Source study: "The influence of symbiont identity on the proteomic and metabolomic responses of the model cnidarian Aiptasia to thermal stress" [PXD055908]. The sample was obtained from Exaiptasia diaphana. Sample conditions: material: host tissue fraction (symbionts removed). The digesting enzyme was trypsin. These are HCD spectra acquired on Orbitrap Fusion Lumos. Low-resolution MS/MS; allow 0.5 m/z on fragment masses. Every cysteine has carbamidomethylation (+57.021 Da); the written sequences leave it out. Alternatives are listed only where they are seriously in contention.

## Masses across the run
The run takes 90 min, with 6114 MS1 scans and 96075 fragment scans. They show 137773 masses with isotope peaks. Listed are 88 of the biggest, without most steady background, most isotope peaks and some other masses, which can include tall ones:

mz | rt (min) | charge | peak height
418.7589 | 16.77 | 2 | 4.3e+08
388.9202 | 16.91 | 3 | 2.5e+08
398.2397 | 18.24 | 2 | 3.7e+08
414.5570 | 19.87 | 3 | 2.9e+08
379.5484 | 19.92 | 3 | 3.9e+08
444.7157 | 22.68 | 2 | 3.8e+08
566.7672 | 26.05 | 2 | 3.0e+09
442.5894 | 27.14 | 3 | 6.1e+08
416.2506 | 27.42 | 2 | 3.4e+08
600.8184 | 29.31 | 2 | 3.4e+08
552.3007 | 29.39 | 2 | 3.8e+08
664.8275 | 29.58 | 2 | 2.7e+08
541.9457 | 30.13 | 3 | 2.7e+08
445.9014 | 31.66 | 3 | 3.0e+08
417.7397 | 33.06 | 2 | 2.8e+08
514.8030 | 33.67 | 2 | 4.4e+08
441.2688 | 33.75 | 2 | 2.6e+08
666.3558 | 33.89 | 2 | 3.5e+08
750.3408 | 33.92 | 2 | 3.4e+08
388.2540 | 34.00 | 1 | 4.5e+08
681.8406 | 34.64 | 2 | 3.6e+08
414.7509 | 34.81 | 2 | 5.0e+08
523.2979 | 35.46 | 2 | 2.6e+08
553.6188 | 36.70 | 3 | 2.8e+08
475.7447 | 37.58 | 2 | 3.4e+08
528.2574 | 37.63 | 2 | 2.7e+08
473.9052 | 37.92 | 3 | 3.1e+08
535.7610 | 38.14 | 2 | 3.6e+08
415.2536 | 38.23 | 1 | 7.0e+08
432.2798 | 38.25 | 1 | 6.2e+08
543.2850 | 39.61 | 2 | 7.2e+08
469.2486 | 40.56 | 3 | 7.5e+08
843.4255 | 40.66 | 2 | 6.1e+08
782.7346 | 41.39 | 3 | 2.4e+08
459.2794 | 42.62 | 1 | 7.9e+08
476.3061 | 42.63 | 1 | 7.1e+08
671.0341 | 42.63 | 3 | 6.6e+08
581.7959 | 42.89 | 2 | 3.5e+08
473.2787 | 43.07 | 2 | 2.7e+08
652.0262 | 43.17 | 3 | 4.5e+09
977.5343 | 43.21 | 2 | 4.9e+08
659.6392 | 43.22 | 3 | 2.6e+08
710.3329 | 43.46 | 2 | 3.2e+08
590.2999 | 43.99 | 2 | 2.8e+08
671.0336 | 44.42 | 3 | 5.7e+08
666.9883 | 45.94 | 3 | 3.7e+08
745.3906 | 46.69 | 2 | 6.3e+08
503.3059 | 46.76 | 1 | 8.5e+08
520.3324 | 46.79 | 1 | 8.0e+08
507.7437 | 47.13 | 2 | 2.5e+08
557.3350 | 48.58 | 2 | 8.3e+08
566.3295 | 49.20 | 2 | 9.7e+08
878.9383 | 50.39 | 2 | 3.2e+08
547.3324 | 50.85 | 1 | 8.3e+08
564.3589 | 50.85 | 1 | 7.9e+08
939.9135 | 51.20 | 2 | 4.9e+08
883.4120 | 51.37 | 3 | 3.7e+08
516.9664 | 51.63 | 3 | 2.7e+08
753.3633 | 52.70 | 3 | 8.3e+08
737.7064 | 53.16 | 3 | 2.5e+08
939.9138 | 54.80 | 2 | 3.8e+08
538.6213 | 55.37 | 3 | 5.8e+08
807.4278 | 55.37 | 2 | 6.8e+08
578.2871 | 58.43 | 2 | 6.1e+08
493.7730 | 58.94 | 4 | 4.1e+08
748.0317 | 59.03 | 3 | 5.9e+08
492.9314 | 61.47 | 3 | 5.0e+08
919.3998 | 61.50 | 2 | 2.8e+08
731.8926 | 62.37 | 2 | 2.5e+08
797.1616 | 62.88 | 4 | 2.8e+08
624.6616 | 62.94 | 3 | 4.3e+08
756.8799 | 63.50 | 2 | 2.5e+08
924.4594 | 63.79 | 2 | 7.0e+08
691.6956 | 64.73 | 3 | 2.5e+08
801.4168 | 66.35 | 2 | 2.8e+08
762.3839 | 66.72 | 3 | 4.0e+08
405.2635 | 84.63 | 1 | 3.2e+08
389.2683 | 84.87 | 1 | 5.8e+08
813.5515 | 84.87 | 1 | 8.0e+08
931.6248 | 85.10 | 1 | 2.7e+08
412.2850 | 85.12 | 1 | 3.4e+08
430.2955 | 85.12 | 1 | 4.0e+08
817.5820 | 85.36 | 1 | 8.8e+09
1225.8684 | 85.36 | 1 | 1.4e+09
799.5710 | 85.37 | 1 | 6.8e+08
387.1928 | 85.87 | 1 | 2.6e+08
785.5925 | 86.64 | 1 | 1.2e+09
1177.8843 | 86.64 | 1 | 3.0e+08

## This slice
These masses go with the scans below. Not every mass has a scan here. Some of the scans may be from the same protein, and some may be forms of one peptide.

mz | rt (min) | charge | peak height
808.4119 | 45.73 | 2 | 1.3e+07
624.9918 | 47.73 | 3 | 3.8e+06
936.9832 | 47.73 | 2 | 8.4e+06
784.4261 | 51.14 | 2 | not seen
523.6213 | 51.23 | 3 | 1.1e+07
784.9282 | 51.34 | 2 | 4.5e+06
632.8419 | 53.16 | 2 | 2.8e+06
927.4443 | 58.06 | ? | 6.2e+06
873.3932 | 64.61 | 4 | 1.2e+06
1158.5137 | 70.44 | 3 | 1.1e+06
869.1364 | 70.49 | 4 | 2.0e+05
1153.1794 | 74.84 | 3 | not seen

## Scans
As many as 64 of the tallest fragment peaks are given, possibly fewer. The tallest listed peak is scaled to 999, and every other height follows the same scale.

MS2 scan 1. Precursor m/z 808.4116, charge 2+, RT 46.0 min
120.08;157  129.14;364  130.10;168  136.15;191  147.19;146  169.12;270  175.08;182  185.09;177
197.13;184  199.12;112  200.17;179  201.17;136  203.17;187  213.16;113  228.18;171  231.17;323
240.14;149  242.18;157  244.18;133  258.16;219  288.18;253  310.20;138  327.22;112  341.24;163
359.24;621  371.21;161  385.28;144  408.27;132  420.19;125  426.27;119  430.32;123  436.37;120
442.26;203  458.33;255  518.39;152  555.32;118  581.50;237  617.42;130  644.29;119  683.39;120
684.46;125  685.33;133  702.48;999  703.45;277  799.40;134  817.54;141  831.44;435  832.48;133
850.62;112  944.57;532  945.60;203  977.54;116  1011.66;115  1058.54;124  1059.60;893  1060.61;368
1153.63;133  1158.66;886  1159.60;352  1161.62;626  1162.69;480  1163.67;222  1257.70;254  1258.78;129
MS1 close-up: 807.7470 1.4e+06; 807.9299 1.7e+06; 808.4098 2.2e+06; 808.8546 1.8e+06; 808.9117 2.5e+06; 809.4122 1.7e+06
Annotated peaks:
y1 175.08
y2 288.18
y4 518.39
y6 702.48
y7 831.44
y8 944.57
y9 1059.60
y10 1158.66
y11 1257.70
b2 231.17
b3 359.24
b4 458.33
b9 1011.66
b2-H2O 213.16
b3-H2O 341.24
a2 203.17
a4 430.32
a6 644.29
y6-H2O or y12-H2O++ 684.46
prec-H2O++ 799.40
y6 isotope 703.45
y7 isotope 832.48
y8 isotope 945.60
y9 isotope 1060.61
y10 isotope 1159.60
y11 isotope 1258.78
Top hit: TEQVVDLEPSTELR
Probability correct: 99%
Protein: MSP domain-containing protein (A0A913WRG3)

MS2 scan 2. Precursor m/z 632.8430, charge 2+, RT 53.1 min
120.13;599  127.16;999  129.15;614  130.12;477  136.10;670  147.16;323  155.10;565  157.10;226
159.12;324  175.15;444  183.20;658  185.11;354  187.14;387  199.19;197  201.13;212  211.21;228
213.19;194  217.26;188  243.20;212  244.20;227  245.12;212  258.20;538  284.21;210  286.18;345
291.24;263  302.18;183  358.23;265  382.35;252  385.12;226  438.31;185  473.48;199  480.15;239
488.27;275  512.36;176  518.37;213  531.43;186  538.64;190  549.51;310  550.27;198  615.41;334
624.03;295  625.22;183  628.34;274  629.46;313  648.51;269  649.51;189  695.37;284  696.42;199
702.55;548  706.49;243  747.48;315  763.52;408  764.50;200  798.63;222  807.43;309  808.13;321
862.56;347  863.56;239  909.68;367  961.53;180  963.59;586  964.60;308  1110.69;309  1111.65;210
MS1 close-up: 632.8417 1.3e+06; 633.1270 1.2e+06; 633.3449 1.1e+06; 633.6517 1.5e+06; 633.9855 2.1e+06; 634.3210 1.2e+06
Annotated peaks:
y1 147.16
y5 549.51
y6 648.51
y7 747.48
y8 862.56
y9 963.59
y10 1110.69
b2 155.10
b3 302.18
b5 518.37
y1-H2O 129.15
y2-NH3 243.20
y5-H2O 531.43
y9-H2O++ 473.48
b3-H2O 284.21
a2 127.16
prec-H2O++ 624.03
imm(F) 120.13
y8 isotope 863.56
y9 isotope 964.60
y10 isotope 1111.65
Top hit: GPFTDVVTSTLK
Probability correct: 99%
Protein: MSP domain-containing protein (A0A913WRG3)

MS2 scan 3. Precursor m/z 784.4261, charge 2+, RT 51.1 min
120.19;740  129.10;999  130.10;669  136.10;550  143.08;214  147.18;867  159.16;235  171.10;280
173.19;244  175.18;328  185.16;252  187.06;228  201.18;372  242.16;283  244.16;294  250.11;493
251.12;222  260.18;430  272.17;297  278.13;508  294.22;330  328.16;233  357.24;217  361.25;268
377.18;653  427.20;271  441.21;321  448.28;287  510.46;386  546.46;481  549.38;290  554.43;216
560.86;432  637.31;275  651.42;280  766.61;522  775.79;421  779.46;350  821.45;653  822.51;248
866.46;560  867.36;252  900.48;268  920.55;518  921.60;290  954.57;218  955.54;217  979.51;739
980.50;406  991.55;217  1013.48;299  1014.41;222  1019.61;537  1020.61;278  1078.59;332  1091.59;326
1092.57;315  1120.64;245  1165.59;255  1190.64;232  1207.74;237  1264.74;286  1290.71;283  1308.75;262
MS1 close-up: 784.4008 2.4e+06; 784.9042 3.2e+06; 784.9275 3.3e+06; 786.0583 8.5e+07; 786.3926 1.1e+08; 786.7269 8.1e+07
Compared with scan 2, the neutral mass is about 303.17 Da heavier. The peaks in common include that scan's y1 and y5. Moved by the same mass: scan 2's b5 to 821.45 (b7 here).
Annotated peaks:
y1 147.18
y2 260.18
y4 448.28
y5 549.38
y11 1207.74
y12 1264.74
b7 821.45
b8 920.55
b9 1019.61
b9++ 510.46
b10 1120.64
b10++ 560.86
b12 1308.75
y1-H2O 129.10
y2-H2O 242.16
b4-NH3 441.21
b12-H2O 1290.71
a9 991.55
b3 or y3 361.25
b11-NH3 or y11-NH3 1190.64
prec-H2O++ 775.79
b7 isotope 822.51
b8 isotope 921.60
b9 isotope 1020.61
Top hit: FRGPFTDVVTSTLK
Probability correct: 99%
Protein: MSP domain-containing protein (A0A913WRG3)

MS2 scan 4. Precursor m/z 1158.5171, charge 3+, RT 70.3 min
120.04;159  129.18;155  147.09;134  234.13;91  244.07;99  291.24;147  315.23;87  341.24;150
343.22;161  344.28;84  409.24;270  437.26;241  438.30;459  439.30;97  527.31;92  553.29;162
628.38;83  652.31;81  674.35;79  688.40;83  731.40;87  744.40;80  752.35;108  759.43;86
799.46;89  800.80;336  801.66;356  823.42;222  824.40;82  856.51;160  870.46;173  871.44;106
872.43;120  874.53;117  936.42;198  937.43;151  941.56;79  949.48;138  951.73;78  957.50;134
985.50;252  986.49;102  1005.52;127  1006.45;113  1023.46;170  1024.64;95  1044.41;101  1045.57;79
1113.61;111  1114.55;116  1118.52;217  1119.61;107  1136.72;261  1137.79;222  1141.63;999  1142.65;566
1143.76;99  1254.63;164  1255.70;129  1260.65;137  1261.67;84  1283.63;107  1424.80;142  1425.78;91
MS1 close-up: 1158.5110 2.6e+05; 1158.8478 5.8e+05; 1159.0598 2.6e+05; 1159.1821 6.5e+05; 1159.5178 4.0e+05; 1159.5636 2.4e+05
Annotated peaks:
y1 147.09
y2 234.13
y3 291.24
y4 438.30
y5 553.29
y6 652.31
y7 799.46
y8 870.46
y9 985.50
y10 1113.61
y11 1260.65
y12++ 688.40
y14++ 800.80
y17++ 951.73
b4 437.26
b6++ 341.24
b7 752.35
b8 823.42
b9 936.42
b10 1023.46
b11 1136.72
b12 1283.63
b25+++ 941.56
y1-H2O 129.18
y15-H2O++ 856.51
b10-H2O 1005.52
b11-H2O 1118.52
a4 409.24
imm(F) 120.04
y4 isotope 439.30
b8 isotope 824.40
y8 isotope 871.44
y9 isotope 986.49
b10 isotope 1024.64
b11 isotope 1137.79
y11 isotope 1261.67
Top hit: [Gln->pyro-Glu]-QTSHPM[Oxidation]AAISIFCEGDEPQDFKDAFVDFGSK
Probability correct: 99%
Protein: Gelsolin-like domain-containing protein (A0A913XSL7)

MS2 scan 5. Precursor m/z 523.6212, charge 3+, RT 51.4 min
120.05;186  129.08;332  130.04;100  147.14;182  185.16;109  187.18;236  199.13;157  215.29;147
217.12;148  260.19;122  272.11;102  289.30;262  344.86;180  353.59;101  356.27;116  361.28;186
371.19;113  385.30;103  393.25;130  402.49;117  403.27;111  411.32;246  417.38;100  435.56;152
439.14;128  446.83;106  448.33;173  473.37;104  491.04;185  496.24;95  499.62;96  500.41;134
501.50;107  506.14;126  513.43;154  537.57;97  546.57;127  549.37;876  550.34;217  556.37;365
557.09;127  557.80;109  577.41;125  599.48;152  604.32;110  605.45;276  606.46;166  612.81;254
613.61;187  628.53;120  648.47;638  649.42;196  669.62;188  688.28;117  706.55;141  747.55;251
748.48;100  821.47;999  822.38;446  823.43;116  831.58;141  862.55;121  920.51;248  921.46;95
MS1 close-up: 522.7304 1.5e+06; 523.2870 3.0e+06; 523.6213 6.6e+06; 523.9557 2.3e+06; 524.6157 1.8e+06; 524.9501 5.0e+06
Annotated peaks:
y1 147.14
y2 260.19
y4 448.33
y5 549.37
y6 648.47
y7 747.55
y8 862.55
b5 605.45
b7 821.47
b7++ 411.32
b8 920.51
y1-H2O 129.08
a5 577.41
y3 or b3 361.28
b11++ or y11++ 604.32
y5 isotope 550.34
y6 isotope 649.42
y7 isotope 748.48
b7 isotope 822.38
b8 isotope 921.46
Top hit: FRGPFTDVVTSTLK at M+1
Probability correct: 99%
Protein: MSP domain-containing protein (A0A913WRG3)

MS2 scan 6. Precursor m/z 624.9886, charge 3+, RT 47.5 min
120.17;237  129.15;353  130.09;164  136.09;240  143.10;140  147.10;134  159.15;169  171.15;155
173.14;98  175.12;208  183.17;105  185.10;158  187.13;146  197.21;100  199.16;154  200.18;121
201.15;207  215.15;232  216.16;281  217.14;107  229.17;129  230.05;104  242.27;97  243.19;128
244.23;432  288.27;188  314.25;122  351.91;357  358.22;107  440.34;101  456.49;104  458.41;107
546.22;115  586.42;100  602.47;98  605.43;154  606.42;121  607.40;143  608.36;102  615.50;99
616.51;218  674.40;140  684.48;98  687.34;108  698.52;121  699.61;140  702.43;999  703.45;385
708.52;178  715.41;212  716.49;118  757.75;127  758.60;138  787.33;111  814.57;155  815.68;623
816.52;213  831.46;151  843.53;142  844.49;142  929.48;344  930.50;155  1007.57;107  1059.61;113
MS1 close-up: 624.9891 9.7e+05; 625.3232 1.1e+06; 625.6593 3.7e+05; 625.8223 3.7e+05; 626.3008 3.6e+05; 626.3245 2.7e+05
Against scan 1, this peptide measures about 257.14 Da heavier. Shared peaks include scan 1's y1, y2, y6, y7 and y9. Moved by the same mass: scan 1's b4 to 715.41 (b6 here).
Annotated peaks:
y1 175.12
y2 288.27
y5 605.43
y6 702.43
y6++ 351.91
y7 831.46
y9 1059.61
b6 715.41
b6++ 358.22
b7 814.57
b8 929.48
b10++ 586.42
y12-H2O++ or y6-H2O 684.48
y6 isotope 703.45
b6 isotope 716.49
b8 isotope 930.50
Top hit: [Acetyl]-SKTEQVVDLEPSTELR
Probability correct: 99%
Protein: MSP domain-containing protein (A0A913WRG3)

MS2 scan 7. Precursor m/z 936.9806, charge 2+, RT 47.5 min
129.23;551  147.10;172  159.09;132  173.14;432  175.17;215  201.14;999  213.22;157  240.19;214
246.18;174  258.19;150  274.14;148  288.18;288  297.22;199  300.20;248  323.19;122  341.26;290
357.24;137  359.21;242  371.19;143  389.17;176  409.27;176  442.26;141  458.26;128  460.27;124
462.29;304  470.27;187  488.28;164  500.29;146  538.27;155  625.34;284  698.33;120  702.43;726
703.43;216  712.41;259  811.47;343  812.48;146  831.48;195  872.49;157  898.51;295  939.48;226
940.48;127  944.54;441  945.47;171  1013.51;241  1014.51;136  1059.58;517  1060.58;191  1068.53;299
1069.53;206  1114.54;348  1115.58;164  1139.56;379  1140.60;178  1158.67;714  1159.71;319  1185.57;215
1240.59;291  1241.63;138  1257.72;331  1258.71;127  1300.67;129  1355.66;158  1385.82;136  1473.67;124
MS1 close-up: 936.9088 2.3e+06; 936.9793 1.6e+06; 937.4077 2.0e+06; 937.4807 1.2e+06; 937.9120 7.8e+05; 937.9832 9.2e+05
The same neutral mass as scan 6, at another charge and at about the same time. Shared peaks include scan 6's y1, y2, y6, y7 and y9.
Annotated peaks:
y1 175.17
y2 288.18
y6 702.43
y7 831.48
y8 944.54
y9 1059.58
y10 1158.67
y11 1257.72
y12 1385.82
y15++ 872.49
b2 258.19
b3 359.21
b4 488.28
b12 1355.66
y4-H2O 500.29
b2-H2O 240.19
b3-H2O 341.26
b4-H2O 470.27
b6-NH3 698.33
a4 460.27
y6 isotope 703.43
y8 isotope 945.47
y9 isotope 1060.58
y10 isotope 1159.71
y11 isotope 1258.71
Top hit: [Acetyl]-SKTEQVVDLEPSTELR
Probability correct: 98%
Protein: MSP domain-containing protein (A0A913WRG3)

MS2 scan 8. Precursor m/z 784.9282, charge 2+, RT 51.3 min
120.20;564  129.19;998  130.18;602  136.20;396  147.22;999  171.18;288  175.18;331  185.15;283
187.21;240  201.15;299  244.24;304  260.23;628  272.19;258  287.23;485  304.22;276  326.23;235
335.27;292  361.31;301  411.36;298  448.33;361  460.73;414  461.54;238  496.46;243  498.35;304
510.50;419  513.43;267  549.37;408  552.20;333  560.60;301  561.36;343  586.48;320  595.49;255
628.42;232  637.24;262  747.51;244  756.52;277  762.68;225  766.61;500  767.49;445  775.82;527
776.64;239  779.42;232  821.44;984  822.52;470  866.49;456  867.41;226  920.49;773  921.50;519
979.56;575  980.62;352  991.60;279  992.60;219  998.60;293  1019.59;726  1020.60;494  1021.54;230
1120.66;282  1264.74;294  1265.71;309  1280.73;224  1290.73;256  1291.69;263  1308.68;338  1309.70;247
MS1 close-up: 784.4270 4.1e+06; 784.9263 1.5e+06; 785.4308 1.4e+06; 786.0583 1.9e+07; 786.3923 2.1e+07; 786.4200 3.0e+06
Annotated peaks:
y1 147.22
y2 260.23
y3 361.31
y4 448.33
y5 549.37
y7 747.51
y12 1264.74
b2 304.22
b7 821.44
b7++ 411.36
b8 920.49
b8++ 460.73
b9 1019.59
b9++ 510.50
b10 1120.66
b12 1308.68
y1-H2O 129.19
b2-NH3 287.23
b12-H2O 1290.73
b12-NH3 1291.69
a9 991.60
a12 1280.73
y11-H2O++ or b11-H2O++ 595.49
prec-H2O++ 775.82
b7 isotope 822.52
b8 isotope 921.50
b9 isotope 1020.60
b12 isotope 1309.70
Top hit: FRGPFTDVVTSTLK at M+1
Probability correct: 99%
Protein: MSP domain-containing protein (A0A913WRG3)

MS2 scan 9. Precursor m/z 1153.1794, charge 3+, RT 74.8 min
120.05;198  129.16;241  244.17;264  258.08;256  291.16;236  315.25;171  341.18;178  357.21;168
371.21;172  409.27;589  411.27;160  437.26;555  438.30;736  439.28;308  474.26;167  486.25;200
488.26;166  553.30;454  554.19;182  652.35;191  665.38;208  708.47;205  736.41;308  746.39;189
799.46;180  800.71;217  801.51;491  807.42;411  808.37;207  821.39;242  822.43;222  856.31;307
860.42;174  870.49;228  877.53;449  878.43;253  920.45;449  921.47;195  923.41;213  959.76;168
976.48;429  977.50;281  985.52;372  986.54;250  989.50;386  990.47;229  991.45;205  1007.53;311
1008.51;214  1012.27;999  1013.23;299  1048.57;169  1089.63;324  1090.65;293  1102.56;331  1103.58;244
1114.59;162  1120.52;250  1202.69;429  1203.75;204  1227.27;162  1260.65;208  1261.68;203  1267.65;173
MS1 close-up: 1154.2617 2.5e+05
Compared with scan 4, this peptide measures about 16.01 Da lighter. The peaks in common include scan 4's y3, y4, y5, y6, y7, y8, y9 and y11. Moved by the same mass: that scan's b7 to 736.41, b9 to 920.45, b10 to 1007.53, b11 to 1120.52, b12 to 1267.65.
Annotated peaks:
y3 291.16
y4 438.30
y5 553.30
y6 652.35
y7 799.46
y8 870.49
y9 985.52
y11 1260.65
y16++ 923.41
b4 437.26
b6 665.38
b7 736.41
b9 920.45
b10 1007.53
b11 1120.52
b12 1267.65
y1-H2O 129.16
b10-H2O 989.50
b11-H2O 1102.56
a4 409.27
b8 or b15++ 807.42
imm(F) 120.05
y5 isotope 554.19
b9 isotope 921.47
y9 isotope 986.54
b10 isotope 1008.51
y11 isotope 1261.68
Top hit: [Gln->pyro-Glu]-QTSHPMAAISIFCEGDEPQDFKDAFVDFGSK
Probability correct: 99%
Protein: Gelsolin-like domain-containing protein (A0A913XSL7)

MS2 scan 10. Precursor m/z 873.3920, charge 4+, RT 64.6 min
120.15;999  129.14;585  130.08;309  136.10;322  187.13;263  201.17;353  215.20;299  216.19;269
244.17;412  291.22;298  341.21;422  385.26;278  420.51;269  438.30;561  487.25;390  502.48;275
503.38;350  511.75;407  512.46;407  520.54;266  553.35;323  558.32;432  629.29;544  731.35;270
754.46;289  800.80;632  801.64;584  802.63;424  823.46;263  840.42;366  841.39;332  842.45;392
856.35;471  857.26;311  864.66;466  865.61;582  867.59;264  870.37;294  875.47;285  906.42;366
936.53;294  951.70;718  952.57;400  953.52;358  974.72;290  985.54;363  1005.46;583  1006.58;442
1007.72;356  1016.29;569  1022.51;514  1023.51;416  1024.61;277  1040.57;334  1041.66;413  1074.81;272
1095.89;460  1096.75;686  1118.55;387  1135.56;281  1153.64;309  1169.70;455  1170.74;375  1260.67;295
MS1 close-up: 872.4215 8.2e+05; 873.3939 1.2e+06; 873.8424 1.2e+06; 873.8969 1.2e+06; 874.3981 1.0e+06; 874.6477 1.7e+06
Relative to scan 4, this peptide measures about 17.01 Da heavier. Shared peaks include scan 4's y3, y4, y5, y8, y9, y11 and y17++. Moved by the same mass: that scan's b8 to 840.42, b10 to 1040.57, b11 to 1153.64.
Annotated peaks:
y3 291.22
y4 438.30
y5 553.35
y8 870.37
y9 985.54
y11 1260.67
y15++ 865.61
y17++ 951.70
y18++ 1016.29
y19++ 1095.89
y20++ 1169.70
b7++ 385.26
b8 840.42
b10 1040.57
b11 1153.64
y1-H2O 129.14
b9-NH3 936.53
b11-H2O 1135.56
imm(F) 120.15
Top hit: QTSHPM[Oxidation]AAISIFCEGDEPQDFKDAFVDFGSK
Probability correct: 98%
Protein: Gelsolin-like domain-containing protein (A0A913XSL7)

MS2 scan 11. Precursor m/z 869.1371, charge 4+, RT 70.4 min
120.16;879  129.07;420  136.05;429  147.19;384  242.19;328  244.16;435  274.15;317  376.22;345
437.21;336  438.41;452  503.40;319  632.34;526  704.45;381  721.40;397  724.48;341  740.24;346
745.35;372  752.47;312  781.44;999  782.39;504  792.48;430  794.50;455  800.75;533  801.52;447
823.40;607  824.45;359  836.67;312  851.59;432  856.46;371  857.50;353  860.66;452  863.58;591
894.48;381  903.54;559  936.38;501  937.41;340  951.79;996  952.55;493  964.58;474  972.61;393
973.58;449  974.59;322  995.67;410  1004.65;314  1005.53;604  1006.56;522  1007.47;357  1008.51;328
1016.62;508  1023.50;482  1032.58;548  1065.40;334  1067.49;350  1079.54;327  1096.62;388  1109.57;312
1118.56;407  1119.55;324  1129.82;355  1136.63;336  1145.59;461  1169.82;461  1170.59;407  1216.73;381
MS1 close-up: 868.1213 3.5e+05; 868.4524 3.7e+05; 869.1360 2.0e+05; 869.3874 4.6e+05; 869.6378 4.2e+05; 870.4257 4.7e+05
The same neutral mass as scan 4, in a different charge state and at about the same time. Shared peaks include scan 4's b4, b8, b9, b10, b11, y1, y4 and y17++.
Annotated peaks:
y1 147.19
y4 438.41
y17++ 951.79
y20++ 1169.82
b4 437.21
b8 823.40
b9 936.38
b10 1023.50
b11 1136.63
b7 or y13++ 752.47
imm(F) 120.16
b8 isotope 824.45
Top hit: [Gln->pyro-Glu]-QTSHPM[Oxidation]AAISIFCEGDEPQDFKDAFVDFGSK
Probability correct: 90%
Protein: Gelsolin-like domain-containing protein (A0A913XSL7)

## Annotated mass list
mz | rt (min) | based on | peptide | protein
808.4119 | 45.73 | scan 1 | TEQVVDLEPSTELR | MSP domain-containing protein (A0A913WRG3)
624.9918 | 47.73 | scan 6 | [Acetyl]-SKTEQVVDLEPSTELR | MSP domain-containing protein (A0A913WRG3)
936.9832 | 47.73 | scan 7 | [Acetyl]-SKTEQVVDLEPSTELR | MSP domain-containing protein (A0A913WRG3)
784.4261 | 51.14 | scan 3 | FRGPFTDVVTSTLK | MSP domain-containing protein (A0A913WRG3)
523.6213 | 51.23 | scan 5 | FRGPFTDVVTSTLK at M+1 | MSP domain-containing protein (A0A913WRG3)
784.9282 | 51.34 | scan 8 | FRGPFTDVVTSTLK at M+1 | MSP domain-containing protein (A0A913WRG3)
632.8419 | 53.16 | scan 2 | GPFTDVVTSTLK | MSP domain-containing protein (A0A913WRG3)
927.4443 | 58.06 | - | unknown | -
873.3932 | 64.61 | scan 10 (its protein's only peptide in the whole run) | QTSHPM[Oxidation]AAISIFCEGDEPQDFKDAFVDFGSK | Gelsolin-like domain-containing protein (A0A913XSL7) (rests on one peptide)
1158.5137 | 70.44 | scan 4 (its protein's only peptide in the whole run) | [Gln->pyro-Glu]-QTSHPM[Oxidation]AAISIFCEGDEPQDFKDAFVDFGSK | Gelsolin-like domain-containing protein (A0A913XSL7) (rests on one peptide)
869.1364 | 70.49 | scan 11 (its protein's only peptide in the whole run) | [Gln->pyro-Glu]-QTSHPM[Oxidation]AAISIFCEGDEPQDFKDAFVDFGSK | Gelsolin-like domain-containing protein (A0A913XSL7) (rests on one peptide)
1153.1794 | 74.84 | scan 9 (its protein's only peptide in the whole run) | [Gln->pyro-Glu]-QTSHPMAAISIFCEGDEPQDFKDAFVDFGSK | Gelsolin-like domain-containing protein (A0A913XSL7) (rests on one peptide)

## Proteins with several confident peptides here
- Scans 1, 2, 3, 5, 6, 7 and 8: 4 peptides of MSP domain-containing protein (A0A913WRG3). These scans cover residues 2-31 of its 268 residues.